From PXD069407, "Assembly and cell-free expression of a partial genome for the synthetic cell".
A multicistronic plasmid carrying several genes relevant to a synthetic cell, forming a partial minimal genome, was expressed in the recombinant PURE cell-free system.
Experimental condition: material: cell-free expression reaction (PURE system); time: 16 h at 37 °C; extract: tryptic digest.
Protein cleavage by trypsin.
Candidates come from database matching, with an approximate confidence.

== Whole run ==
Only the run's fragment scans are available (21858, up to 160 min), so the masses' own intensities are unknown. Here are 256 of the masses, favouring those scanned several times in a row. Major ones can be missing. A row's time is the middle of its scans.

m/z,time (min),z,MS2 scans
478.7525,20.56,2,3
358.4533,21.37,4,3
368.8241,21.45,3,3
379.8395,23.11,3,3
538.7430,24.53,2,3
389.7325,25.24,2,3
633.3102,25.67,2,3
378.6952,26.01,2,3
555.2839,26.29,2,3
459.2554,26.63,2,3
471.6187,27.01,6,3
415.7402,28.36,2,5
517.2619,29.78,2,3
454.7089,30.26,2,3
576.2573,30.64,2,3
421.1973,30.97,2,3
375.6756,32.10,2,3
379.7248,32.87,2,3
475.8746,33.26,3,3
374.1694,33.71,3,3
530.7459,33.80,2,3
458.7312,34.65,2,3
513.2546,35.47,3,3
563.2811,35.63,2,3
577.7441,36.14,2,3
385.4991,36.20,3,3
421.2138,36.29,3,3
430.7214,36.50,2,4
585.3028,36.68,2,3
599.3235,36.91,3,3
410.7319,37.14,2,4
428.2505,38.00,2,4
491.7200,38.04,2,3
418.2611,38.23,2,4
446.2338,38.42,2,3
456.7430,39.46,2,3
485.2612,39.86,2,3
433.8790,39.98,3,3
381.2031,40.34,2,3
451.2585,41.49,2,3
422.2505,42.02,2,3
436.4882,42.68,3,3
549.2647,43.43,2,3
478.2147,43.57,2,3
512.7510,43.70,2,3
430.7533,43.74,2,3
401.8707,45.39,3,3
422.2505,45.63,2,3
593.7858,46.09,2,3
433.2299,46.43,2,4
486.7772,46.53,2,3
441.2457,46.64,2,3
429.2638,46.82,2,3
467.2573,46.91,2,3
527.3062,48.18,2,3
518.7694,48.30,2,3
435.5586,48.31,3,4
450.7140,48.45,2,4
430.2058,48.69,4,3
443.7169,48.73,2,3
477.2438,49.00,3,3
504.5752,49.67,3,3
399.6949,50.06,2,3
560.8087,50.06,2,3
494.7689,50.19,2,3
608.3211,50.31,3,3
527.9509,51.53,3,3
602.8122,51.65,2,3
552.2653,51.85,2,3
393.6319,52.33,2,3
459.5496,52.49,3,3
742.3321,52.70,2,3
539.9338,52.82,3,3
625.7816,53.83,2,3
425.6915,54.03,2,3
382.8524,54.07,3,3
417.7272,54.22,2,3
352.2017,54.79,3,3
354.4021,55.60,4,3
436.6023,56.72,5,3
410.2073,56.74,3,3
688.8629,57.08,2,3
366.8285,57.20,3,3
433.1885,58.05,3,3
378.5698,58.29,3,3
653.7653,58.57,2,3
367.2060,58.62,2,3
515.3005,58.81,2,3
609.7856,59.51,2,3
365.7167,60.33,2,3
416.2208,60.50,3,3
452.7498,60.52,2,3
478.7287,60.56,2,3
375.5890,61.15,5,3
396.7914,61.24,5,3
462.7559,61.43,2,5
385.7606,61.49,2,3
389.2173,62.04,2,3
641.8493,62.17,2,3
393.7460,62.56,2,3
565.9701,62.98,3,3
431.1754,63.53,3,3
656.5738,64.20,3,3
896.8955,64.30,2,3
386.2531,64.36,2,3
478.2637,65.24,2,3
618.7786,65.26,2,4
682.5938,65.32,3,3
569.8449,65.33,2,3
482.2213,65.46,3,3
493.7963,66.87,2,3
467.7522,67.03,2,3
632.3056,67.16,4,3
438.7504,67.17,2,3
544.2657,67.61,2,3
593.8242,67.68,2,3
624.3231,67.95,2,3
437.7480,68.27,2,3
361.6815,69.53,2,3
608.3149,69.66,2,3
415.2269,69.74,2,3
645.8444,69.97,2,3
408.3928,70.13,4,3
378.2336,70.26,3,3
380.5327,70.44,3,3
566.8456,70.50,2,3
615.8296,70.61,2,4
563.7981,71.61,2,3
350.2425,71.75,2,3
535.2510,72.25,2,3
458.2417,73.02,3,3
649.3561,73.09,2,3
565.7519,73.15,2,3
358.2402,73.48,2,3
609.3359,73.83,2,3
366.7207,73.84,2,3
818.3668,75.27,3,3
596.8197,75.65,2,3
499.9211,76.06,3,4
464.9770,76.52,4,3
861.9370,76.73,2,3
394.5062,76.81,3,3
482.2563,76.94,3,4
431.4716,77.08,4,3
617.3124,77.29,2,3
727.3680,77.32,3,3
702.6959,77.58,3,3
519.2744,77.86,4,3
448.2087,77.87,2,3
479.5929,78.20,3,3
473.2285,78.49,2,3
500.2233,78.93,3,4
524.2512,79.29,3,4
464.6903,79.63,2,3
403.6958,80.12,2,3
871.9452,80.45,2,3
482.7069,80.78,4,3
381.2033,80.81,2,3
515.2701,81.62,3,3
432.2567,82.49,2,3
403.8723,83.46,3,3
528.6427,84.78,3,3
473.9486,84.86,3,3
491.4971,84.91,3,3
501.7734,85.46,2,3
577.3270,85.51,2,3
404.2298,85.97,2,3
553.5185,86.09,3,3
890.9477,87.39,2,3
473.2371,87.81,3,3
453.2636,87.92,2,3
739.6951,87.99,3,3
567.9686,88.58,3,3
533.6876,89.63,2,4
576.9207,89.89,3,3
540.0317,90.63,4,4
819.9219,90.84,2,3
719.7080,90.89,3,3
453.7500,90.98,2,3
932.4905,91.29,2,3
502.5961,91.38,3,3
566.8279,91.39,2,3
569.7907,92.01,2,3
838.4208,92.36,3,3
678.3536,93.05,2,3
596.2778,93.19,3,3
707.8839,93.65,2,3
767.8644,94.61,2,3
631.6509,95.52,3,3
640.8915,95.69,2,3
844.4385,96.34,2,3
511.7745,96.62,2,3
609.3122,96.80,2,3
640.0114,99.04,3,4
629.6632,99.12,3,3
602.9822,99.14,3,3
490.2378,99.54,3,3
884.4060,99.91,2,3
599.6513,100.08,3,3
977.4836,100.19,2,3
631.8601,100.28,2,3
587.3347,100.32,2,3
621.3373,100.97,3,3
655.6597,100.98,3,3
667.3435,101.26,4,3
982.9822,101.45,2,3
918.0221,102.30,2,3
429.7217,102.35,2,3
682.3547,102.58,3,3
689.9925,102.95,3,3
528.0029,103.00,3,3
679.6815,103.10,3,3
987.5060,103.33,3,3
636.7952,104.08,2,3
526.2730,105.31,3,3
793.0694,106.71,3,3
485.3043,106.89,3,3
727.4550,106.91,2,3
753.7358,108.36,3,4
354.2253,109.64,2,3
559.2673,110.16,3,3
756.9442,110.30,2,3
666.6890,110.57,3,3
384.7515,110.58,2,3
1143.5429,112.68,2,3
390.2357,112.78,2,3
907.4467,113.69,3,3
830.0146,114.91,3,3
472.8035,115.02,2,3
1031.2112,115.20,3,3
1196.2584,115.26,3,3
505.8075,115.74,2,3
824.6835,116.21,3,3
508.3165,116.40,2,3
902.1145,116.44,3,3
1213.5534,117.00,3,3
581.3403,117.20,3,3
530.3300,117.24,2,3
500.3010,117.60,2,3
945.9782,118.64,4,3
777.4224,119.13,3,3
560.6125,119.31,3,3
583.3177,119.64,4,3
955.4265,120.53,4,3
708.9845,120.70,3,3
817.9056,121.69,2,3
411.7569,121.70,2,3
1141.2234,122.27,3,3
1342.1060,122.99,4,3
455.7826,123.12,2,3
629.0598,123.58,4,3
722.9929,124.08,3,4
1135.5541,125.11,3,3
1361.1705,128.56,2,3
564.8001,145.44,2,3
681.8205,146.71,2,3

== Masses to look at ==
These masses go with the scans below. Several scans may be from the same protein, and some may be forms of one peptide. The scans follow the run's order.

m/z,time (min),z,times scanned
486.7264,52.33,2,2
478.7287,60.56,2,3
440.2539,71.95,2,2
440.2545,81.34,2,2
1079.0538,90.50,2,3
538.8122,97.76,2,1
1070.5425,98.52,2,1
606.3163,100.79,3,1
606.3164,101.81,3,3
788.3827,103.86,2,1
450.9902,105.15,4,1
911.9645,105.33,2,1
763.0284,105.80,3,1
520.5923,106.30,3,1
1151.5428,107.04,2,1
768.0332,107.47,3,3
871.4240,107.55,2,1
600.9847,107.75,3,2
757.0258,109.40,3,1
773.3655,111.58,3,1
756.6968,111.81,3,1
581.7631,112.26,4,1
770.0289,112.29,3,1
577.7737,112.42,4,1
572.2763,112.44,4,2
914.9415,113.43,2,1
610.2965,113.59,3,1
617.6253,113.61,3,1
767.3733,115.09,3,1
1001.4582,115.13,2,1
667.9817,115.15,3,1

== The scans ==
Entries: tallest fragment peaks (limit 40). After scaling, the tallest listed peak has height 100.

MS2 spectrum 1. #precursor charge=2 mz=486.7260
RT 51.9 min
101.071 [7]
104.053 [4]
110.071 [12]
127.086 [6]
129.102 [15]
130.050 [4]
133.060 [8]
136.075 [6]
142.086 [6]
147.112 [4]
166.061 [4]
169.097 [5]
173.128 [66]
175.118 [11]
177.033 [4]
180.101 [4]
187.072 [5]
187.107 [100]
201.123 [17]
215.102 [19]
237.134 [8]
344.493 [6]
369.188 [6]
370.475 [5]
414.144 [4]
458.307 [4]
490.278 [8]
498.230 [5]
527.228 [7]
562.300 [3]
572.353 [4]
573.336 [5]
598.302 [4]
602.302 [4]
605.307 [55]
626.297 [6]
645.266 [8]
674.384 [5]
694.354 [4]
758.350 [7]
Matches:
1. DVLM[Oxidation]EHVN, 85%
Peak annotations: 133.06 -> y1, 369.19 -> y3, 498.23 -> y4, 645.27 -> y5, 758.35 -> y6, 215.10 -> b2, 694.35 -> y6-CH4SO, 187.11 -> a2, 414.14 -> M[Oxidation]EH internal, 527.23 -> LM[Oxidation]EH internal, 104.05 -> immonium M, 110.07 -> immonium H

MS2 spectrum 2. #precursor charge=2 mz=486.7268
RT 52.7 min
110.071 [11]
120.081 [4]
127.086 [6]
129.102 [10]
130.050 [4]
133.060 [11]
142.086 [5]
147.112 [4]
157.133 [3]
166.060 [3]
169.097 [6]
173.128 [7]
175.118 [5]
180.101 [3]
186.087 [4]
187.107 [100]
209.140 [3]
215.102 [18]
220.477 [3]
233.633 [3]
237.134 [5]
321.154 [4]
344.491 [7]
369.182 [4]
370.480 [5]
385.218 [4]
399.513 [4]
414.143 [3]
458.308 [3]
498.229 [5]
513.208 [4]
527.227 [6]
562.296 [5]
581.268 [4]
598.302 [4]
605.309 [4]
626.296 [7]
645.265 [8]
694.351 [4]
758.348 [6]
Same precursor as scan 1. Shared peaks include scan 1's b2, y1, y4, y5 and y6.
Matches:
1. DVLM[Oxidation]EHVN, 99%
Peak annotations: 133.06 -> y1, 498.23 -> y4, 645.27 -> y5, 758.35 -> y6, 215.10 -> b2, 581.27 -> y5-CH4SO, 694.35 -> y6-CH4SO, 187.11 -> a2, 209.14 -> HV-CO internal, 237.13 -> HV internal, 414.14 -> M[Oxidation]EH internal, 513.21 -> M[Oxidation]EHV internal, 527.23 -> LM[Oxidation]EH internal, 110.07 -> immonium H

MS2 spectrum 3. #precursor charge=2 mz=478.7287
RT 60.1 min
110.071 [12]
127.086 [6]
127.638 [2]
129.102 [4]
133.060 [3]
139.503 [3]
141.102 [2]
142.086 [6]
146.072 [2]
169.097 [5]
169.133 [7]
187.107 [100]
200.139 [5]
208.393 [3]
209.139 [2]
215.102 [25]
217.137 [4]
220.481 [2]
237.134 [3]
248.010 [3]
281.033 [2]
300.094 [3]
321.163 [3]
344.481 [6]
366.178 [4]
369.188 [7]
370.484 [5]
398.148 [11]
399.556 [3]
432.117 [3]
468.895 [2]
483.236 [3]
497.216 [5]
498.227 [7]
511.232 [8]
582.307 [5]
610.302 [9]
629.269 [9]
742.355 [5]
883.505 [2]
Relative to scan 1, this peptide measures about 15.99 Da lighter. The peaks in common include scan 1's b2, y1, y3 and y4. Moved by the same mass: scan 1's y5 to 629.27, y6 to 742.36.
Matches:
1. DVLMEHVN, 99%
Peak annotations: 133.06 -> y1, 369.19 -> y3, 498.23 -> y4, 629.27 -> y5, 742.36 -> y6, 215.10 -> b2, 187.11 -> a2, 209.14 -> HV-CO internal, 237.13 -> HV internal, 366.18 -> EHV internal, 398.15 -> MEH internal, 497.22 -> MEHV internal, 511.23 -> LMEH internal, 110.07 -> immonium H

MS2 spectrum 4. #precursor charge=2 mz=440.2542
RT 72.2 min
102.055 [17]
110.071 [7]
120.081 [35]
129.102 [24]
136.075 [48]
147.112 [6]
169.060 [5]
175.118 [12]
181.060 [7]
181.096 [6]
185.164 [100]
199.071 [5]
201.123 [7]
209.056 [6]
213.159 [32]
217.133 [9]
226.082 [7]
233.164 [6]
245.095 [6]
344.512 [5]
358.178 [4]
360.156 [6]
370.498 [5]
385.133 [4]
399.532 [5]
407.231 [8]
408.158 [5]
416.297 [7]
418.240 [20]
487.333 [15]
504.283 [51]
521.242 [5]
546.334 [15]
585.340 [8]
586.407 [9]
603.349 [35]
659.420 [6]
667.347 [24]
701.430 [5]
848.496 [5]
Matches:
1. VLYPM[Oxidation]LK, 95%
Peak annotations: 147.11 -> y1, 407.23 -> y3, 504.28 -> y4, 667.35 -> y5, 213.16 -> b2, 129.10 -> y1-H2O, 603.35 -> y5-CH4SO, 185.16 -> a2, 245.10 -> PM[Oxidation] internal, 358.18 -> PM[Oxidation]L internal, 408.16 -> YPM[Oxidation] internal, 521.24 -> LYPM[Oxidation] internal, 136.08 -> immonium Y

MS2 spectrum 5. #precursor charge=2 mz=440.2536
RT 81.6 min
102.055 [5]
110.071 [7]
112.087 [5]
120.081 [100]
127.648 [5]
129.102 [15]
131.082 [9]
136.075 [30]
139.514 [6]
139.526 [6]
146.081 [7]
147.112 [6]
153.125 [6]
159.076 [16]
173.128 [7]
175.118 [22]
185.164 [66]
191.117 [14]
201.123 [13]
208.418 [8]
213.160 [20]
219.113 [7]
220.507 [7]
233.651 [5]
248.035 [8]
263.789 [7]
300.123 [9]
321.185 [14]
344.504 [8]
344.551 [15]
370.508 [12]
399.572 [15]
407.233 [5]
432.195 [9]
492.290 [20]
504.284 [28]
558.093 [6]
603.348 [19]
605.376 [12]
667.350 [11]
The same precursor as scan 4, but 9 min later. Recurring here: scan 4's b2, y1, y3, y4 and y5.
Matches:
1. VLYPM[Oxidation]LK, 70%
Peak annotations: 147.11 -> y1, 407.23 -> y3, 504.28 -> y4, 667.35 -> y5, 213.16 -> b2, 129.10 -> y1-H2O, 603.35 -> y5-CH4SO, 185.16 -> a2, 136.08 -> immonium Y

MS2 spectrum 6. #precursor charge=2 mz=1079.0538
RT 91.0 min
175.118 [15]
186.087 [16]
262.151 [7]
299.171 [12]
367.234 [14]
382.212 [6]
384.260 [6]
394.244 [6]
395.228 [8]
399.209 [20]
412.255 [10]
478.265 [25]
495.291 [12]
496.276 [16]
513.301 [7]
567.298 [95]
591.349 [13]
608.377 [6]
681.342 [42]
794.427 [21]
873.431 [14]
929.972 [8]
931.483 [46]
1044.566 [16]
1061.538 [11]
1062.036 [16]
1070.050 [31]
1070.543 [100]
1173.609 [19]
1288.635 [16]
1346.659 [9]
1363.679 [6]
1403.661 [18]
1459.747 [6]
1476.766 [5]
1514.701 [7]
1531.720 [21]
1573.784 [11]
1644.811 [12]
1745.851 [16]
Matches:
1. QGLITLQDDELHINPAHSR, 99%
Peak annotations: 175.12 -> y1, 262.15 -> y2, 399.21 -> y3, 567.30 -> y5, 681.34 -> y6, 794.43 -> y7, 931.48 -> y8, 1044.57 -> y9, 1173.61 -> y10, 1288.64 -> y11, 1403.66 -> y12, 1531.72 -> y13, 1644.81 -> y14, 1745.85 -> y15, 873.43 -> y15++, 929.97 -> y16++, 186.09 -> b2, 299.17 -> b3, 412.26 -> b4, 513.30 -> b5, 1363.68 -> b12, 1476.77 -> b13, 1514.70 -> y13-NH3, 394.24 -> b4-H2O, 395.23 -> b4-NH3, 495.29 -> b5-H2O, 496.28 -> b5-NH3, 608.38 -> b6-H2O, 1346.66 -> b12-NH3, 1459.75 -> b13-NH3, 1573.78 -> b14-NH3, 384.26 -> a4, 1070.05 -> precursor-H2O++, 1070.54 -> precursor-NH3++

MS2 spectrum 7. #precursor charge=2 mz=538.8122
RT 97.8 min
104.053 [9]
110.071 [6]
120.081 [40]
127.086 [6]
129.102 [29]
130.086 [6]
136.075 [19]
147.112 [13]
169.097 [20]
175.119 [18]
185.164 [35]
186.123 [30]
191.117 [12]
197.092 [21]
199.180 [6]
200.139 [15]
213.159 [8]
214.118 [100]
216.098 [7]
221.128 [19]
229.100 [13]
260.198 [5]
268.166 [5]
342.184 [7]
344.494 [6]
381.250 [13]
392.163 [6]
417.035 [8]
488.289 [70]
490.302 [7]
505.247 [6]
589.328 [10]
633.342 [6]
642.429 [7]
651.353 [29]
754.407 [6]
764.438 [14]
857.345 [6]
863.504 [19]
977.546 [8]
Matches:
1. VNVLYPMLK, 99%
Peak annotations: 147.11 -> y1, 260.20 -> y2, 488.29 -> y4, 651.35 -> y5, 764.44 -> y6, 863.50 -> y7, 977.55 -> y8, 214.12 -> b2, 589.33 -> b5, 129.10 -> y1-H2O, 130.09 -> y1-NH3, 197.09 -> b2-NH3, 186.12 -> a2, 185.16 -> VL-CO internal, 213.16 -> VL internal, 229.10 -> PM internal, 342.18 -> PML internal, 392.16 -> YPM internal, 505.25 -> LYPM internal, 104.05 -> immonium M, 136.08 -> immonium Y

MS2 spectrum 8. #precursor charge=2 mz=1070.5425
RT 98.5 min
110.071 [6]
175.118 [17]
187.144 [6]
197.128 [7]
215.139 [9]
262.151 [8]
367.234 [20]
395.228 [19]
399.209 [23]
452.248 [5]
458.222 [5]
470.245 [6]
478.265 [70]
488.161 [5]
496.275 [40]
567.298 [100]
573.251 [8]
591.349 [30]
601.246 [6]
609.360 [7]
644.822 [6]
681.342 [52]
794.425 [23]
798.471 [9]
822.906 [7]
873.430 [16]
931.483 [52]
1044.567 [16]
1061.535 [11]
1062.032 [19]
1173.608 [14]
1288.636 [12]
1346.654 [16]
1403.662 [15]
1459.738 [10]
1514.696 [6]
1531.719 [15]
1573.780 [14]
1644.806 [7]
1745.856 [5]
Against scan 6, the neutral mass is about 17.02 Da lighter. Shared peaks include that scan's y9, y10, y11, y12, y13, y14, y15 and y15++. Shifted by that mass: that scan's b4 to 395.23, b5 to 496.28, b12 to 1346.65, b13 to 1459.74.
Matches:
1. [Gln->pyro-Glu]-QGLITLQDDELHINPAHSR, 99%
Peak annotations: 175.12 -> y1, 262.15 -> y2, 399.21 -> y3, 470.25 -> y4, 567.30 -> y5, 681.34 -> y6, 794.43 -> y7, 931.48 -> y8, 1044.57 -> y9, 1173.61 -> y10, 1288.64 -> y11, 644.82 -> y11++, 1403.66 -> y12, 1531.72 -> y13, 1644.81 -> y14, 822.91 -> y14++, 1745.86 -> y15, 873.43 -> y15++, 395.23 -> b4, 496.28 -> b5, 609.36 -> b6, 1346.65 -> b12, 1459.74 -> b13, 1573.78 -> b14, 1514.70 -> y13-NH3, 478.27 -> b5-H2O, 591.35 -> b6-H2O, 367.23 -> a4, 1061.54 -> precursor-H2O++, 1062.03 -> precursor-NH3++, 187.14 -> IT-CO internal, 197.13 -> IT-H2O internal, 215.14 -> IT internal, 458.22 -> TLQD internal, 488.16 -> QDDE internal, 110.07 -> immonium H

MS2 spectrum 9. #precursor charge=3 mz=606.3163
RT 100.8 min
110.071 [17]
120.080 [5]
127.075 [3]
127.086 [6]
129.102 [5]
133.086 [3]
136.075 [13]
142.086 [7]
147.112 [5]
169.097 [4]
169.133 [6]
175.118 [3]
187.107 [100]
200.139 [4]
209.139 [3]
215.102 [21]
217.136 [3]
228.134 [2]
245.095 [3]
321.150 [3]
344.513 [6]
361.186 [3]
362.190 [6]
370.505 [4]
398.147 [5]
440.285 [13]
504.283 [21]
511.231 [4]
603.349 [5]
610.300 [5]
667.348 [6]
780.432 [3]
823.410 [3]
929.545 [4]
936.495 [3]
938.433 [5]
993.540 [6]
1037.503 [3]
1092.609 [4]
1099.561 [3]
Relative to scan 4, this peptide measures about 937.43 Da heavier. Recurring here: scan 4's y1, y4 and y5.
Matches:
1. DVLMEHVNVLYPM[Oxidation]LK, 99%
Peak annotations: 147.11 -> y1, 504.28 -> y4, 667.35 -> y5, 780.43 -> y6, 993.54 -> y8, 1092.61 -> y9, 215.10 -> b2, 938.43 -> b8, 1037.50 -> b9, 129.10 -> y1-H2O, 440.29 -> y4-CH4SO, 603.35 -> y5-CH4SO, 929.55 -> y8-CH4SO, 187.11 -> a2, 245.10 -> PM[Oxidation] internal, 398.15 -> MEH internal, 511.23 -> LMEH internal, 110.07 -> immonium H, 136.08 -> immonium Y

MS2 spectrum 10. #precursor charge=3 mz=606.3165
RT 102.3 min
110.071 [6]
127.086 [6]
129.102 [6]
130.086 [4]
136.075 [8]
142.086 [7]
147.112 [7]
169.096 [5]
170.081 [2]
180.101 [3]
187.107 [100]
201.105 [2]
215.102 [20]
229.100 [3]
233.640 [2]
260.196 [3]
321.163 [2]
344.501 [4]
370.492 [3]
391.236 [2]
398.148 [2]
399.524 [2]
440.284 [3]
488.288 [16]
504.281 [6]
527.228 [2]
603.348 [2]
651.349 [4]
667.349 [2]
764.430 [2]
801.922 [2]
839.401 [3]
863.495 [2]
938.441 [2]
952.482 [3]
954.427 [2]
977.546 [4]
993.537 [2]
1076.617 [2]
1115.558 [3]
Compared with scan 7, this peptide measures about 740.32 Da heavier. Shared peaks include that scan's y1, y2, y4, y5, y6, y7 and y8. Moved by the same mass: scan 7's b2 to 954.43 (b8 here).
Matches:
1. DVLM[Oxidation]EHVNVLYPMLK, 99%
Peak annotations: 147.11 -> y1, 260.20 -> y2, 391.24 -> y3, 488.29 -> y4, 651.35 -> y5, 764.43 -> y6, 863.50 -> y7, 977.55 -> y8, 1076.62 -> y9, 801.92 -> y13++, 215.10 -> b2, 954.43 -> b8, 129.10 -> y1-H2O, 130.09 -> y1-NH3, 187.11 -> a2, 201.11 -> PM-CO internal, 229.10 -> PM internal, 527.23 -> LM[Oxidation]EH internal, 110.07 -> immonium H, 136.08 -> immonium Y

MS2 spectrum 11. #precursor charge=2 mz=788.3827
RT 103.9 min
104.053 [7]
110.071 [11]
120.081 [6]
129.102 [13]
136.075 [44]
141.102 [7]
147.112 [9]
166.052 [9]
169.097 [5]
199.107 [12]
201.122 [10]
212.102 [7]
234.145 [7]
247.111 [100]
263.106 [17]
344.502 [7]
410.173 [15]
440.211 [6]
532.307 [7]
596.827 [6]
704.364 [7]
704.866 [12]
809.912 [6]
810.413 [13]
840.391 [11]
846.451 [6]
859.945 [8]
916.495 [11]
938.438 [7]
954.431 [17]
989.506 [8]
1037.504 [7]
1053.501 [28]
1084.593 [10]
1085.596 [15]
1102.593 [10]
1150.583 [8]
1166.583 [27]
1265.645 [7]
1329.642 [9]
Relative to scan 10, the neutral mass is about 241.18 Da lighter. The peaks in common include scan 10's b8. Shifted by that mass: that scan's y4 to 247.11 (y2 here), y5 to 410.17 (y3 here).
Matches:
1. DVLM[Oxidation]EHVNVLYPM, 75%
Peak annotations: 247.11 -> y2, 410.17 -> y3, 840.39 -> b7, 954.43 -> b8, 1053.50 -> b9, 1166.58 -> b10, 1329.64 -> b11, 989.51 -> b9-CH4SO, 1265.65 -> b11-CH4SO, 104.05 -> immonium M, 110.07 -> immonium H, 136.08 -> immonium Y

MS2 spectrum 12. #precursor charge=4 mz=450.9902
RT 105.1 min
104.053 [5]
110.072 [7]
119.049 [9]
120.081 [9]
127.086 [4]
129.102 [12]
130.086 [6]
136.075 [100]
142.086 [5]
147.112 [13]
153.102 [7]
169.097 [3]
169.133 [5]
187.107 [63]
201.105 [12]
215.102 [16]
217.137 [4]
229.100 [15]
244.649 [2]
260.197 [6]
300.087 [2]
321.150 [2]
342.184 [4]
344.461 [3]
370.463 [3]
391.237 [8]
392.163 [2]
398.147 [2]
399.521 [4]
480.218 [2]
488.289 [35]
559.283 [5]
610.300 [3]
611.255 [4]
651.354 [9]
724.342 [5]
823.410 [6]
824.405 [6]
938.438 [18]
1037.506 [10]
Compared with scan 9, the neutral mass is about 16.00 Da lighter. Recurring here: scan 9's b2, b8, b9 and y1. Moved by the same mass: scan 9's y4 to 488.29, y5 to 651.35.
Matches:
1. DVLMEHVNVLYPMLK, 99%
Peak annotations: 147.11 -> y1, 260.20 -> y2, 391.24 -> y3, 488.29 -> y4, 244.65 -> y4++, 651.35 -> y5, 215.10 -> b2, 824.41 -> b7, 938.44 -> b8, 1037.51 -> b9, 129.10 -> y1-H2O, 130.09 -> y1-NH3, 187.11 -> a2, 201.11 -> PM-CO internal, 229.10 -> PM internal, 342.18 -> PML internal, 392.16 -> YPM internal, 398.15 -> MEH internal, 480.22 -> EHVN internal, 104.05 -> immonium M, 110.07 -> immonium H, 136.08 -> immonium Y

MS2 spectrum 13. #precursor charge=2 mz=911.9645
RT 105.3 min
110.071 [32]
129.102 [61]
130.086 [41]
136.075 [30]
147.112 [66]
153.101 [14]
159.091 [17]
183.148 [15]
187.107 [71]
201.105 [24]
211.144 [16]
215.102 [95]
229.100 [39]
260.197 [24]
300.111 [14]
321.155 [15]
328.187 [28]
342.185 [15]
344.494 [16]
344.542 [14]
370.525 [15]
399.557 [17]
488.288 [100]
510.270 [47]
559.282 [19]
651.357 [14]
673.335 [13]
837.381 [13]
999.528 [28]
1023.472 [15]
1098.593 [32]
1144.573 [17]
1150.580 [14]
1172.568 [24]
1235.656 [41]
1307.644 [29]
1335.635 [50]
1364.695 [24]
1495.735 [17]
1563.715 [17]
Matches: unidentified

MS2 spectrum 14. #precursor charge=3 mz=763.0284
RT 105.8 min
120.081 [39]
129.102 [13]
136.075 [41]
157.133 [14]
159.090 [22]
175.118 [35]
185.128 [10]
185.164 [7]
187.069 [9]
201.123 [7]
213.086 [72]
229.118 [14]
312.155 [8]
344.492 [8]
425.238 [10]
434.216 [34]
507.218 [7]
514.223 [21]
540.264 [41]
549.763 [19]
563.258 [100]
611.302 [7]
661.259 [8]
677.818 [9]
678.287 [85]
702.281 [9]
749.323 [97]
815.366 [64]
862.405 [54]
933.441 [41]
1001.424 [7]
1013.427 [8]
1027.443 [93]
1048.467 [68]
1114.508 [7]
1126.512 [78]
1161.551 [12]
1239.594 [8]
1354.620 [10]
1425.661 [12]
Matches:
1. WDRDELPDVIDALAN[Deamidated]EMQR, 99%
Peak annotations: 175.12 -> y1, 434.22 -> y3, 563.26 -> y4, 678.29 -> y5, 749.32 -> y6, 862.41 -> y7, 933.44 -> y8, 1048.47 -> y9, 1161.55 -> y10, 702.28 -> b5, 815.37 -> b6, 1027.44 -> b8, 514.22 -> b8++, 1126.51 -> b9, 1239.59 -> b10, 1354.62 -> b11, 677.82 -> b11++, 1425.66 -> b12, 661.26 -> y5-NH3, 611.30 -> b10-H2O++, 157.13 -> AL-CO internal, 185.13 -> AL internal, 187.07 -> DA internal, 201.12 -> ID-CO internal, 213.09 -> PD internal, 229.12 -> ID internal, 312.16 -> PDV internal, 425.24 -> LPDV internal, 540.26 -> PDVID internal, 159.09 -> immonium W

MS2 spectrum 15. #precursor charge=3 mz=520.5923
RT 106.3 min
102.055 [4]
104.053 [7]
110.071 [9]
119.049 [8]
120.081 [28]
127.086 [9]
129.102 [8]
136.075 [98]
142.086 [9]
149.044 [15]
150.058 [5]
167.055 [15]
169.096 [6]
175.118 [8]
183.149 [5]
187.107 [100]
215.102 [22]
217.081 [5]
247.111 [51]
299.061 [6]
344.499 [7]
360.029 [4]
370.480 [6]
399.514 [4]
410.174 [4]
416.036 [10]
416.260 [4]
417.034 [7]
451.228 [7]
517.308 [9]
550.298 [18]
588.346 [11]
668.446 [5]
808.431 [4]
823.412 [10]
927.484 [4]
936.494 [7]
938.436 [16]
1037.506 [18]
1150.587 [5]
Compared with scan 12, the neutral mass is about 241.18 Da lighter. Shared peaks include that scan's b2, b8 and b9. Moved by the same mass: scan 12's y3 to 150.06 (y1 here), y4 to 247.11 (y2 here), y5 to 410.17 (y3 here).
Matches:
1. DVLMEHVNVLYPM, 99%
Peak annotations: 150.06 -> y1, 247.11 -> y2, 410.17 -> y3, 215.10 -> b2, 938.44 -> b8, 1037.51 -> b9, 1150.59 -> b10, 187.11 -> a2, 102.06 -> immonium E, 104.05 -> immonium M, 110.07 -> immonium H, 136.08 -> immonium Y

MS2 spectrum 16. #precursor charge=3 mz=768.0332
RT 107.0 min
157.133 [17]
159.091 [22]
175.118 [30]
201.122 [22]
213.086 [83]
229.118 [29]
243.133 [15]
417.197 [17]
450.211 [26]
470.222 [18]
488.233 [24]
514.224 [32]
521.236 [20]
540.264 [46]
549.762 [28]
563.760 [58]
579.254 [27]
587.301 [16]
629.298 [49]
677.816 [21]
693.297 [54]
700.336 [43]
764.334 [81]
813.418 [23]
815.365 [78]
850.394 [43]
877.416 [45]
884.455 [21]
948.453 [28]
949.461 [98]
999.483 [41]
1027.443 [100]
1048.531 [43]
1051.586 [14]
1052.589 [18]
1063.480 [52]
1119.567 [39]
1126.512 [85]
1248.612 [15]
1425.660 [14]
Against scan 14, this peptide measures about 15.01 Da heavier. The peaks in common include that scan's b6, b8, b8++, b9, b11++, b12 and y1. Moved by the same mass: scan 14's y5 to 693.30, y6 to 764.33, y7 to 877.42, y8 to 948.45, y9 to 1063.48.
Matches:
1. WDRDELPDVIDALANEM[Oxidation]QR, 99%
Peak annotations: 175.12 -> y1, 450.21 -> y3, 579.25 -> y4, 693.30 -> y5, 764.33 -> y6, 877.42 -> y7, 948.45 -> y8, 1063.48 -> y9, 815.37 -> b6, 1027.44 -> b8, 514.22 -> b8++, 1126.51 -> b9, 563.76 -> b9++, 677.82 -> b11++, 1425.66 -> b12, 629.30 -> y5-CH4SO, 700.34 -> y6-CH4SO, 813.42 -> y7-CH4SO, 884.46 -> y8-CH4SO, 999.48 -> y9-CH4SO, 201.12 -> ID-CO internal, 213.09 -> PD internal, 229.12 -> ID internal, 243.13 -> EL internal, 540.26 -> PDVID internal, 159.09 -> immonium W
Another precursor seems to contribute: SSLEAVVDTLDQMK/2 at m/z 768.39, with 417.20 -> b4, 488.23 -> b5, 521.24 -> y4, 587.30 -> b6, 850.39 -> y7, 949.46 -> y8, 1048.53 -> y9, 1119.57 -> y10, 1248.61 -> y11

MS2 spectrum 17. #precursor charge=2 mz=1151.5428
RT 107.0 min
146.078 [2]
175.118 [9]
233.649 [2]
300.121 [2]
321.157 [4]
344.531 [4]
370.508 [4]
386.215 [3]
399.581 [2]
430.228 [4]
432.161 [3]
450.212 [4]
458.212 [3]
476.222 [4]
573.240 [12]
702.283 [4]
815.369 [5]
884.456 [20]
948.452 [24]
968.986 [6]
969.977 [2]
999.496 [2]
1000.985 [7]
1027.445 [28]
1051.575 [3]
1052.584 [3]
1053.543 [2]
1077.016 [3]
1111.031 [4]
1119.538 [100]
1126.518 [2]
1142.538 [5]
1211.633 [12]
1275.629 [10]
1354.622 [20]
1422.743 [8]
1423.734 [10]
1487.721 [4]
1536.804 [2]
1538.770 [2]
The same neutral mass as scan 16, at another charge and at about the same time. The peaks in common include that scan's b6, b8, b9, y1, y3 and y8.
Matches:
1. WDRDELPDVIDALANEM[Oxidation]QR, 99%
Peak annotations: 175.12 -> y1, 450.21 -> y3, 948.45 -> y8, 1275.63 -> y11, 1487.72 -> y13, 1000.99 -> y17++, 458.21 -> b3, 573.24 -> b4, 702.28 -> b5, 815.37 -> b6, 1027.45 -> b8, 1126.52 -> b9, 1354.62 -> b11, 386.22 -> y3-CH4SO, 884.46 -> y8-CH4SO, 1211.63 -> y11-CH4SO, 1536.80 -> y14-CH4SO, 968.99 -> y17-CH4SO++, 1119.54 -> precursor-CH4SO++, 1142.54 -> precursor-H2O++

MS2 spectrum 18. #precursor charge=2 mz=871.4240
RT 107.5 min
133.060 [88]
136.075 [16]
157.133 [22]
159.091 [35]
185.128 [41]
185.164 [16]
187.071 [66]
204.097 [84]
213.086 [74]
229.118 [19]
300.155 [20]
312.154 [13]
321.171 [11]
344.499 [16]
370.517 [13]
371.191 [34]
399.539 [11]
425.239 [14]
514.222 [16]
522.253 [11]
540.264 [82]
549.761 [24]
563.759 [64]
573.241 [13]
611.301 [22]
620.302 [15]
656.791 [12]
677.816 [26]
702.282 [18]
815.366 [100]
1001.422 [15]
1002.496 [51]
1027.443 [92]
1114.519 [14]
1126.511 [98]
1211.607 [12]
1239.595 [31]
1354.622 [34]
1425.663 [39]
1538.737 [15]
Against scan 14, this peptide measures about 545.23 Da lighter. The peaks in common include scan 14's b6, b8, b8++, b9, b10, b11, b11++ and b12. Shifted by that mass: scan 14's y5 to 133.06 (y1 here), y6 to 204.10 (y2 here).
Matches:
1. WDRDELPDVIDALAN, 99%
Peak annotations: 133.06 -> y1, 204.10 -> y2, 573.24 -> b4, 702.28 -> b5, 815.37 -> b6, 1027.44 -> b8, 514.22 -> b8++, 1126.51 -> b9, 563.76 -> b9++, 1239.60 -> b10, 620.30 -> b10++, 1354.62 -> b11, 677.82 -> b11++, 1425.66 -> b12, 1538.74 -> b13, 187.07 -> y2-NH3, 300.16 -> y3-NH3, 371.19 -> y4-NH3, 611.30 -> b10-H2O++, 1211.61 -> a10, 157.13 -> AL-CO internal, 185.13 -> AL internal, 213.09 -> PD internal, 229.12 -> ID internal, 312.15 -> PDV internal, 425.24 -> LPDV internal, 540.26 -> PDVID internal, 159.09 -> immonium W

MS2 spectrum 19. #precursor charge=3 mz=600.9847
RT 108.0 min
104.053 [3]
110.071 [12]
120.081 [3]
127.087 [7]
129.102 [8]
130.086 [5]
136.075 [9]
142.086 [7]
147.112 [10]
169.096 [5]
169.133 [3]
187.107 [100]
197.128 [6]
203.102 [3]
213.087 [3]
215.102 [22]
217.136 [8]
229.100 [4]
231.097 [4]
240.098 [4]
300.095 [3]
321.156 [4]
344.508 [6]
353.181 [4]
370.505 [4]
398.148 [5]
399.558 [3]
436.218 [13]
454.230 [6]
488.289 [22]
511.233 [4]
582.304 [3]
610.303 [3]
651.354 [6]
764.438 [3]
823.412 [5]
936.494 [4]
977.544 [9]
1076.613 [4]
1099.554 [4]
Same neutral mass as scan 12, in a different charge state, but 3 min later. Shared peaks include scan 12's b2, y1, y4 and y5.
Matches:
1. DVLMEHVNVLYPMLK, 99%
Peak annotations: 147.11 -> y1, 488.29 -> y4, 651.35 -> y5, 764.44 -> y6, 977.54 -> y8, 1076.61 -> y9, 215.10 -> b2, 129.10 -> y1-H2O, 130.09 -> y1-NH3, 187.11 -> a2, 229.10 -> PM internal, 398.15 -> MEH internal, 511.23 -> LMEH internal, 104.05 -> immonium M, 110.07 -> immonium H, 136.08 -> immonium Y

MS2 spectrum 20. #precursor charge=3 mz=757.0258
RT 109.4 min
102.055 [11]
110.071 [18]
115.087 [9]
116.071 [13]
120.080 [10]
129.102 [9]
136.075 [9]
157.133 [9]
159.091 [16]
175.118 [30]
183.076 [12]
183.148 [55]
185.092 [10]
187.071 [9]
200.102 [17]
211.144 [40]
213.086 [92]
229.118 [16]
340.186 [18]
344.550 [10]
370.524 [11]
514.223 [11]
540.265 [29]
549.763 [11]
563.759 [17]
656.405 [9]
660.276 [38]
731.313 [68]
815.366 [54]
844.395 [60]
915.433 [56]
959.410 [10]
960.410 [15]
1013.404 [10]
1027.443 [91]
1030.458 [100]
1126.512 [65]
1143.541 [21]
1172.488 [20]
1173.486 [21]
Compared with scan 14, this peptide measures about 18.01 Da lighter. Shared peaks include scan 14's b6, b8, b8++, b9 and y1. Moved by the same mass: that scan's y5 to 660.28, y6 to 731.31, y7 to 844.40, y8 to 915.43, y9 to 1030.46.
Matches:
1. WDRDELPDVIDALAN[Ammonia-loss]EMQR, 65%
2. WDRDELPDVIDALANEMQ[Ammonia-loss]R, 5%
The site of the modification is ambiguous.
Peak annotations (first sequence): 175.12 -> y1, 660.28 -> y5, 731.31 -> y6, 844.40 -> y7, 915.43 -> y8, 1030.46 -> y9, 1143.54 -> y10, 815.37 -> b6, 1027.44 -> b8, 514.22 -> b8++, 1126.51 -> b9, 563.76 -> b9++, 183.15 -> LP-CO internal, 185.09 -> PD-CO internal, 187.07 -> DA internal, 211.14 -> LP internal, 213.09 -> PD internal, 229.12 -> ID internal, 340.19 -> ELP internal, 540.27 -> PDVID internal, 102.06 -> immonium E, 159.09 -> immonium W

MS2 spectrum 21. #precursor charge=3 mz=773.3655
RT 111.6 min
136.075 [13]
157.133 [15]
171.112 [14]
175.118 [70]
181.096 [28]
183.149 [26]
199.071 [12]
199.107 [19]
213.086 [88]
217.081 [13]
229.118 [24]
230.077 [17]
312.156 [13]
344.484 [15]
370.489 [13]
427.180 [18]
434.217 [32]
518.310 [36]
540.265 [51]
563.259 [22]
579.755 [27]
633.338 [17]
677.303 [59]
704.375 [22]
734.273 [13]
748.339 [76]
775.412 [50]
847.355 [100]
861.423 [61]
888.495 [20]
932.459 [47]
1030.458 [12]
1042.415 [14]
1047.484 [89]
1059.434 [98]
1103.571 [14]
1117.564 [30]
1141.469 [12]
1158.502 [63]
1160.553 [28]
Relative to scan 14, this peptide measures about 31.01 Da heavier. Shared peaks include that scan's y1, y3 and y4.
Matches:
1. W[Dioxidation]DRDELPDVIDALANEMQR, 85%
Peak annotations: 175.12 -> y1, 434.22 -> y3, 563.26 -> y4, 677.30 -> y5, 748.34 -> y6, 861.42 -> y7, 932.46 -> y8, 1047.48 -> y9, 734.27 -> b5, 847.36 -> b6, 1059.43 -> b8, 1158.50 -> b9, 579.76 -> b9++, 1030.46 -> y9-NH3, 1042.42 -> b8-NH3, 1141.47 -> b9-NH3, 213.09 -> PD internal, 229.12 -> ID internal, 312.16 -> PDV internal, 540.27 -> PDVID internal

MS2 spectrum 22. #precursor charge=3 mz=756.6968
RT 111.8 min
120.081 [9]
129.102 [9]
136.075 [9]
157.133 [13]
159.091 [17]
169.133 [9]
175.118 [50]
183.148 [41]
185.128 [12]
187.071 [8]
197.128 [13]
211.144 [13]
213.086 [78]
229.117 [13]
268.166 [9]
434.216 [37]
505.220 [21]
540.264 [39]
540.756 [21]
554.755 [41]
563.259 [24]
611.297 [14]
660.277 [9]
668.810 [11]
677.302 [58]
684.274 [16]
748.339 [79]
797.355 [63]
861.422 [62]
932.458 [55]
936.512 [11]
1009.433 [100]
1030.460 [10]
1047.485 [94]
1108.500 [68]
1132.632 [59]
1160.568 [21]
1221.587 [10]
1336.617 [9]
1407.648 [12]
Matches:
1. WD[Dehydrated]RDELPDVIDALANEMQR, 40%
2. WDRD[Dehydrated]ELPDVIDALANEMQR, 40%
3. WDRDE[Dehydrated]LPDVIDALANEMQR, 5%
The site of the modification is ambiguous.
Peak annotations (first sequence): 175.12 -> y1, 434.22 -> y3, 563.26 -> y4, 677.30 -> y5, 748.34 -> y6, 861.42 -> y7, 932.46 -> y8, 1047.49 -> y9, 1160.57 -> y10, 684.27 -> b5, 797.36 -> b6, 1009.43 -> b8, 505.22 -> b8++, 1108.50 -> b9, 554.76 -> b9++, 1221.59 -> b10, 611.30 -> b10++, 1336.62 -> b11, 668.81 -> b11++, 1407.65 -> b12, 660.28 -> y5-NH3, 1030.46 -> y9-NH3, 157.13 -> AL-CO internal, 183.15 -> LP-CO internal, 185.13 -> AL internal, 187.07 -> DA internal, 211.14 -> LP internal, 213.09 -> PD internal, 229.12 -> ID internal, 540.26 -> PDVID internal, 159.09 -> immonium W

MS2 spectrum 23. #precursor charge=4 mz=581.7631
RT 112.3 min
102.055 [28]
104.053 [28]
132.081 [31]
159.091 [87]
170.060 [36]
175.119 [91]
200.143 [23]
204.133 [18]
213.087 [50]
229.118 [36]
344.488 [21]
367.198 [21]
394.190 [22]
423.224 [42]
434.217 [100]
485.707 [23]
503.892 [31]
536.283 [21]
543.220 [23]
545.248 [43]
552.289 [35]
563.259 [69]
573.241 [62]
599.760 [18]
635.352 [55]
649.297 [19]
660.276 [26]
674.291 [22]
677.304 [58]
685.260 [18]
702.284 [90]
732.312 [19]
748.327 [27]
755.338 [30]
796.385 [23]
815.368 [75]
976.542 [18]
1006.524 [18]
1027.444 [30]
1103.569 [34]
Relative to scan 21, the neutral mass is about 5.95 Da heavier. The peaks in common include that scan's y1, y3, y4 and y5.
Matches:
1. WDRDELPDVIDALANEMQR, carrying a calcium ion in place of two protons (+37.947 Da) at an undetermined site, 90%
Peak annotations: 175.12 -> y1, 434.22 -> y3, 563.26 -> y4, 677.30 -> y5, 543.22 -> y9++, 599.76 -> y10++, 649.30 -> y11++, 755.34 -> y13++, 573.24 -> b4, 702.28 -> b5, 815.37 -> b6, 1027.44 -> b8, 732.31 -> b12++, 545.25 -> y4-H2O, 660.28 -> y5-NH3, 685.26 -> b5-NH3, 674.29 -> a5, 213.09 -> PD internal, 102.06 -> immonium E, 104.05 -> immonium M, 159.09 -> immonium W

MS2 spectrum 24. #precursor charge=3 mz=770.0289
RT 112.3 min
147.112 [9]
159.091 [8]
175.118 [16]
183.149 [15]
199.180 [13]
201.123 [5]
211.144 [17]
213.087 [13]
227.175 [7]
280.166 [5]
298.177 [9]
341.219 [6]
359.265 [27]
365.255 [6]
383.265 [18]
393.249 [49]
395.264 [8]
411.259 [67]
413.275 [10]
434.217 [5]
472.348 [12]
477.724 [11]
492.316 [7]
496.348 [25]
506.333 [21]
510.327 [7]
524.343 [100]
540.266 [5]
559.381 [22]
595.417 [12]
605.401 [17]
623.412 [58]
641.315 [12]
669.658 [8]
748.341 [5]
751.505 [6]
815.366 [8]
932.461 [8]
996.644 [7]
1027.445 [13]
Matches:
1. WDRDELPDVIDALANEMQR and a sodium ion in place of a proton (+21.982 Da), position not fixed by the fragments, 40%
Peak annotations: 175.12 -> y1, 434.22 -> y3, 748.34 -> y6, 932.46 -> y8, 641.32 -> y11++, 669.66 -> y17+++, 815.37 -> b6, 1027.45 -> b8, 159.09 -> immonium W

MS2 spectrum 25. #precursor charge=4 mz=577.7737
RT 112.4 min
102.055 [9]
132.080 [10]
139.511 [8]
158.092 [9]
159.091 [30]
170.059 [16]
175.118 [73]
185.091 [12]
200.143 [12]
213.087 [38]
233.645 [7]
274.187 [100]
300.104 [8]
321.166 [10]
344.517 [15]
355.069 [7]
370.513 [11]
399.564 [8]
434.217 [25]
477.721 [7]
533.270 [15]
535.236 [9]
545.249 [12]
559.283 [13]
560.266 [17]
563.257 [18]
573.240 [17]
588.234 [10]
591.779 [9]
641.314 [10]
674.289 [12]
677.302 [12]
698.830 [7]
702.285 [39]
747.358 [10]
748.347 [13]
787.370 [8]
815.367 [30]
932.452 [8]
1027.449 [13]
Relative to scan 16, this peptide measures about 5.99 Da heavier. Recurring here: scan 16's b6, b8 and y1.
Matches:
1. WDRDELPDVIDALANEMQR with a sodium ion in place of a proton (+21.982 Da) (unlocalised), 90%
Peak annotations: 175.12 -> y1, 434.22 -> y3, 563.26 -> y4, 677.30 -> y5, 748.35 -> y6, 932.45 -> y8, 535.24 -> y9++, 591.78 -> y10++, 641.31 -> y11++, 698.83 -> y12++, 747.36 -> y13++, 573.24 -> b4, 702.29 -> b5, 815.37 -> b6, 1027.45 -> b8, 158.09 -> y1-NH3, 545.25 -> y4-H2O, 674.29 -> a5, 787.37 -> a6, 185.09 -> PD-CO internal, 213.09 -> PD internal, 102.06 -> immonium E, 159.09 -> immonium W

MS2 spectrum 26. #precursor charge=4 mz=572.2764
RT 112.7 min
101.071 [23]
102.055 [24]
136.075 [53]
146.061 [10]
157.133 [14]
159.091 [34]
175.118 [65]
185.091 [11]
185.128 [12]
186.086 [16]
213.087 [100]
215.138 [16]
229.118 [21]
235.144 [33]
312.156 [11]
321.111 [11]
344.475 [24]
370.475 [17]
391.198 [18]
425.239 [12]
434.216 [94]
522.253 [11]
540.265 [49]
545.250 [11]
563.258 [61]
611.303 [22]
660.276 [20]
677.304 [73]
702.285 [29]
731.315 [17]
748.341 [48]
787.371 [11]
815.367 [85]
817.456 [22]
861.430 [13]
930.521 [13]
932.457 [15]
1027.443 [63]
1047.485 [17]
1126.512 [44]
Against scan 14, this peptide measures about 0.99 Da lighter. Recurring here: scan 14's b5, b6, b8, b9, y1, y3 and y4. Moved by the same mass: that scan's y5 to 677.30, y6 to 748.34, y7 to 861.43, y8 to 932.46, y9 to 1047.49.
Matches:
1. WDRDELPDVIDALANEMQR, 99%
Peak annotations: 175.12 -> y1, 434.22 -> y3, 563.26 -> y4, 677.30 -> y5, 748.34 -> y6, 861.43 -> y7, 932.46 -> y8, 1047.49 -> y9, 702.29 -> b5, 815.37 -> b6, 1027.44 -> b8, 1126.51 -> b9, 545.25 -> y4-H2O, 660.28 -> y5-NH3, 731.32 -> y6-NH3, 611.30 -> b10-H2O++, 787.37 -> a6, 157.13 -> AL-CO internal, 185.09 -> PD-CO internal, 185.13 -> AL internal, 186.09 -> AN internal, 213.09 -> PD internal, 229.12 -> ID internal, 312.16 -> PDV internal, 425.24 -> LPDV internal, 540.27 -> PDVID internal, 101.07 -> immonium Q, 102.06 -> immonium E, 159.09 -> immonium W

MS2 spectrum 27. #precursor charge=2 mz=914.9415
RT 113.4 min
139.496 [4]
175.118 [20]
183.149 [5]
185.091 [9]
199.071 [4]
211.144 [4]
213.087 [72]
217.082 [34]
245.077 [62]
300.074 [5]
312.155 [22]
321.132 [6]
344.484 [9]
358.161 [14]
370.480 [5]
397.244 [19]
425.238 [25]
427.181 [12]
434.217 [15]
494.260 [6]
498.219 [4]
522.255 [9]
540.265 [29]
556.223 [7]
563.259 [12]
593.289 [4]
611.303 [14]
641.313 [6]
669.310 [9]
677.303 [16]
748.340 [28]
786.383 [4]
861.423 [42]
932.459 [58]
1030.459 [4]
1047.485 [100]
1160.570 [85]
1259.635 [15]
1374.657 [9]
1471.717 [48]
Compared with scan 26, this peptide measures about 457.21 Da lighter. The peaks in common include that scan's y1, y3, y4, y5, y6, y7, y8 and y9. Shifted by that mass: scan 26's b5 to 245.08 (b2 here), b6 to 358.16 (b3 here), b9 to 669.31 (b6 here).
Matches:
1. DELPDVIDALANEMQR, 99%
Peak annotations: 175.12 -> y1, 434.22 -> y3, 563.26 -> y4, 677.30 -> y5, 748.34 -> y6, 861.42 -> y7, 932.46 -> y8, 1047.49 -> y9, 1160.57 -> y10, 1259.64 -> y11, 1374.66 -> y12, 1471.72 -> y13, 245.08 -> b2, 358.16 -> b3, 669.31 -> b6, 1030.46 -> y9-NH3, 217.08 -> a2, 641.31 -> a6, 183.15 -> LP-CO internal, 185.09 -> PD-CO internal, 211.14 -> LP internal, 213.09 -> PD internal, 312.16 -> PDV internal, 425.24 -> LPDV internal, 540.27 -> PDVID internal, 611.30 -> PDVIDA internal

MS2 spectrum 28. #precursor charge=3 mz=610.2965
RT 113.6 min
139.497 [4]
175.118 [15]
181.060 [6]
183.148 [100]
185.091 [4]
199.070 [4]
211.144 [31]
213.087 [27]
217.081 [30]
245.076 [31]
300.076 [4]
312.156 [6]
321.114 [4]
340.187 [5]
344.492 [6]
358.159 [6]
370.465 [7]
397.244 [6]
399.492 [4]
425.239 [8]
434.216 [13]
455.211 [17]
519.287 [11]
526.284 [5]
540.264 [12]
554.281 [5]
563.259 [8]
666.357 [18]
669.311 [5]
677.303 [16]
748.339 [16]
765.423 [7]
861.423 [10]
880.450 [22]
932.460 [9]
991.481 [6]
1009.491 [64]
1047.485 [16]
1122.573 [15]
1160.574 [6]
Same neutral mass as scan 27, at another charge and at about the same time. Recurring here: that scan's y3, y4, y5, y6, y7, y8, y9 and y10.
Matches:
1. DELPDVIDALANEMQR, 99%
Peak annotations: 175.12 -> y1, 434.22 -> y3, 563.26 -> y4, 677.30 -> y5, 748.34 -> y6, 861.42 -> y7, 932.46 -> y8, 1047.49 -> y9, 1160.57 -> y10, 245.08 -> b2, 358.16 -> b3, 455.21 -> b4, 669.31 -> b6, 217.08 -> a2, 312.16 -> PDV internal, 340.19 -> ELP internal, 425.24 -> LPDV internal, 540.26 -> PDVID internal

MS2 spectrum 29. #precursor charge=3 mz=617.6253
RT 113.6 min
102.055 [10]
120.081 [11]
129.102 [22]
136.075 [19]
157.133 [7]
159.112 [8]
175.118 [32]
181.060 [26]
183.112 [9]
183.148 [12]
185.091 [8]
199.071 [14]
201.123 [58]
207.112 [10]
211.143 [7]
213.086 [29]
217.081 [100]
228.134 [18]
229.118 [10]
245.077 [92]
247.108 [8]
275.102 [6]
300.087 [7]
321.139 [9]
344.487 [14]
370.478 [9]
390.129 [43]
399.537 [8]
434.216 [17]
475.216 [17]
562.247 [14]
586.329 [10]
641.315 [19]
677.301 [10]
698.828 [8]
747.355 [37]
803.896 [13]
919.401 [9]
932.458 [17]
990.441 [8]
Compared with scan 27, the neutral mass is about 21.99 Da heavier. Shared peaks include scan 27's b2, y1, y3, y5 and y8.
Matches:
1. DELPDVIDALANEMQR plus a sodium ion in place of a proton (+21.982 Da), site not determined, 90%
Peak annotations: 175.12 -> y1, 434.22 -> y3, 677.30 -> y5, 932.46 -> y8, 641.32 -> y11++, 698.83 -> y12++, 747.36 -> y13++, 803.90 -> y14++, 245.08 -> b2, 919.40 -> b8, 990.44 -> b9, 217.08 -> a2, 183.15 -> LP-CO internal, 185.09 -> PD-CO internal, 211.14 -> LP internal, 213.09 -> PD internal, 562.25 -> PDVID[Cation:Na] internal, 102.06 -> immonium E

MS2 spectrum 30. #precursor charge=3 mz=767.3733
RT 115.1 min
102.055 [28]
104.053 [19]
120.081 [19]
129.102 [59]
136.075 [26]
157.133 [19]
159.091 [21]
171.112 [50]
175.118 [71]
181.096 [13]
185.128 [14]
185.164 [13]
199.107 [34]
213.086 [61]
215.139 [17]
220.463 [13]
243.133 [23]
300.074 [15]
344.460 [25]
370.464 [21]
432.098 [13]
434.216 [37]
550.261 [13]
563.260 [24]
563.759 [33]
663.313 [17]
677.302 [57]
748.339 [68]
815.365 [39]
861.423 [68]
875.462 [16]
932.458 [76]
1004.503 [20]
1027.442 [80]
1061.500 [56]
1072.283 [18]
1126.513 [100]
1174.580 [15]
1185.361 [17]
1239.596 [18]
Matches: unidentified

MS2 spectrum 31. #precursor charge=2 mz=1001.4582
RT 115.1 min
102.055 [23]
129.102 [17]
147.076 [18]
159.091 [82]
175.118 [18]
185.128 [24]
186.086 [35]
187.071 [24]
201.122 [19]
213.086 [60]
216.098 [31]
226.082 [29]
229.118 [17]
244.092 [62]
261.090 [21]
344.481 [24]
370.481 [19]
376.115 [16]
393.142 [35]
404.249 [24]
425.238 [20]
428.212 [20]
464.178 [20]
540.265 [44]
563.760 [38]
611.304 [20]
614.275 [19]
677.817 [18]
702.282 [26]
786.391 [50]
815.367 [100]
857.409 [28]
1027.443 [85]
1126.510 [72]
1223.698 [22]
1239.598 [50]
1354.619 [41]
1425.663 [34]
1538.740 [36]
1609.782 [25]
Relative to scan 18, this peptide measures about 260.07 Da heavier. Shared peaks include that scan's b8, b9, b9++, b10, b11, b11++, b12 and b13.
Matches:
1. WDRDELPDVIDALANEM, 90%
Peak annotations: 393.14 -> y3, 464.18 -> y4, 702.28 -> b5, 815.37 -> b6, 1027.44 -> b8, 1126.51 -> b9, 563.76 -> b9++, 1239.60 -> b10, 1354.62 -> b11, 677.82 -> b11++, 1425.66 -> b12, 1538.74 -> b13, 1609.78 -> b14, 261.09 -> y2-H2O, 376.12 -> y3-NH3, 611.30 -> b10-H2O++, 185.13 -> AL internal, 186.09 -> AN internal, 187.07 -> DA internal, 201.12 -> ID-CO internal, 213.09 -> PD internal, 216.10 -> NE-CO internal, 226.08 -> NE-H2O internal, 229.12 -> ID internal, 244.09 -> NE internal, 425.24 -> LPDV internal, 428.21 -> LANE internal, 540.27 -> PDVID internal, 102.06 -> immonium E, 159.09 -> immonium W

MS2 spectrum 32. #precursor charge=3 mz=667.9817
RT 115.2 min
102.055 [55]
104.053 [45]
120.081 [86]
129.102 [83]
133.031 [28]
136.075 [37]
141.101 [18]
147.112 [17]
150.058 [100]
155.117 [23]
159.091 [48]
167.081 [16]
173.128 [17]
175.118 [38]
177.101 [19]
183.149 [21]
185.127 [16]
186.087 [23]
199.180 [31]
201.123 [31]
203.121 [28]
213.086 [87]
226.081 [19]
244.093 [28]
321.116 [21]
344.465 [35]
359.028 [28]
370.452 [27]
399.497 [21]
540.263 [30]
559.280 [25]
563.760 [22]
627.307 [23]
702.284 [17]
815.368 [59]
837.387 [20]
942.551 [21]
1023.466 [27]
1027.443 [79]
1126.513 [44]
The same neutral mass as scan 31, at another charge and at about the same time. Recurring here: that scan's b5, b6, b8, b9 and b9++.
Matches:
1. WDRDELPDVIDALANEM, 90%
Peak annotations: 150.06 -> y1, 702.28 -> b5, 815.37 -> b6, 1027.44 -> b8, 1126.51 -> b9, 563.76 -> b9++, 540.26 -> PDVID internal, 102.06 -> immonium E, 104.05 -> immonium M, 159.09 -> immonium W

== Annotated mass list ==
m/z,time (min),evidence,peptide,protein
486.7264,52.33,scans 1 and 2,DVLM[Oxidation]EHVN,plsB
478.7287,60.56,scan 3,DVLMEHVN,plsB
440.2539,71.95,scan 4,VLYPM[Oxidation]LK,plsB
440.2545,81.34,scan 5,VLYPM[Oxidation]LK (uncertain),"plsB, if the peptide is right"
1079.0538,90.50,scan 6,QGLITLQDDELHINPAHSR,plsB
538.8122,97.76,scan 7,VNVLYPMLK,plsB
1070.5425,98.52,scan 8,[Gln->pyro-Glu]-QGLITLQDDELHINPAHSR,plsB
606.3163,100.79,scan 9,DVLMEHVNVLYPM[Oxidation]LK,plsB
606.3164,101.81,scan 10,DVLM[Oxidation]EHVNVLYPMLK,plsB
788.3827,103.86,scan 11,DVLM[Oxidation]EHVNVLYPM (uncertain),"plsB, if the peptide is right"
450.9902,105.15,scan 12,DVLMEHVNVLYPMLK,plsB
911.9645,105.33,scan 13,unknown,-
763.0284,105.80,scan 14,WDRDELPDVIDALAN[Deamidated]EMQR,plsB
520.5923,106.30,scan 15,DVLMEHVNVLYPM,plsB
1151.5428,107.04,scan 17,WDRDELPDVIDALANEM[Oxidation]QR,plsB
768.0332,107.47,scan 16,WDRDELPDVIDALANEM[Oxidation]QR,plsB
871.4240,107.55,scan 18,WDRDELPDVIDALAN,plsB
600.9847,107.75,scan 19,DVLMEHVNVLYPMLK,plsB
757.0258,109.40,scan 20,WDRDELPDVIDALAN[Ammonia-loss]EMQR (uncertain),"plsB, if the peptide is right"
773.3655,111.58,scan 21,W[Dioxidation]DRDELPDVIDALANEMQR,plsB
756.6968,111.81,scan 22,WD[Dehydrated]RDELPDVIDALANEMQR (site uncertain),plsB
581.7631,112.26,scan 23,WDRDELPDVIDALANEMQR with a calcium ion in place of two protons (+37.947 Da); the site is not settled,plsB
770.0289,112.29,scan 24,"WDRDELPDVIDALANEMQR, carrying a sodium ion in place of a proton (+21.982 Da) at an undetermined site (only a guess)","plsB, if the peptide is right"
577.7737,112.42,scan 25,"WDRDELPDVIDALANEMQR, carrying a sodium ion in place of a proton (+21.982 Da) at an undetermined site",plsB
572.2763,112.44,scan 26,WDRDELPDVIDALANEMQR,plsB
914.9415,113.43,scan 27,DELPDVIDALANEMQR,plsB
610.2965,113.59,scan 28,DELPDVIDALANEMQR,plsB
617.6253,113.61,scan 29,"DELPDVIDALANEMQR plus a sodium ion in place of a proton (+21.982 Da), site not determined",plsB
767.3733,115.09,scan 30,unknown,-
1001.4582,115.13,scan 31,WDRDELPDVIDALANEM,plsB
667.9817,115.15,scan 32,WDRDELPDVIDALANEM,plsB

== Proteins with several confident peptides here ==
- Scans 1, 2, 3, 4, 6, 7, 8, 9, 10, 12, 14, 15, 16, 17, 18, 19, 21, 22, 23, 25, 26, 27, 28, 29, 31 and 32: 10 peptides of Glycerol-3-phosphate acyltransferase (plsB, P0A7A7, Escherichia coli). These scans cover residues 636-650 and 657-694 of its 807 residues. Scans 5, 11, 20 and 24 may belong here too.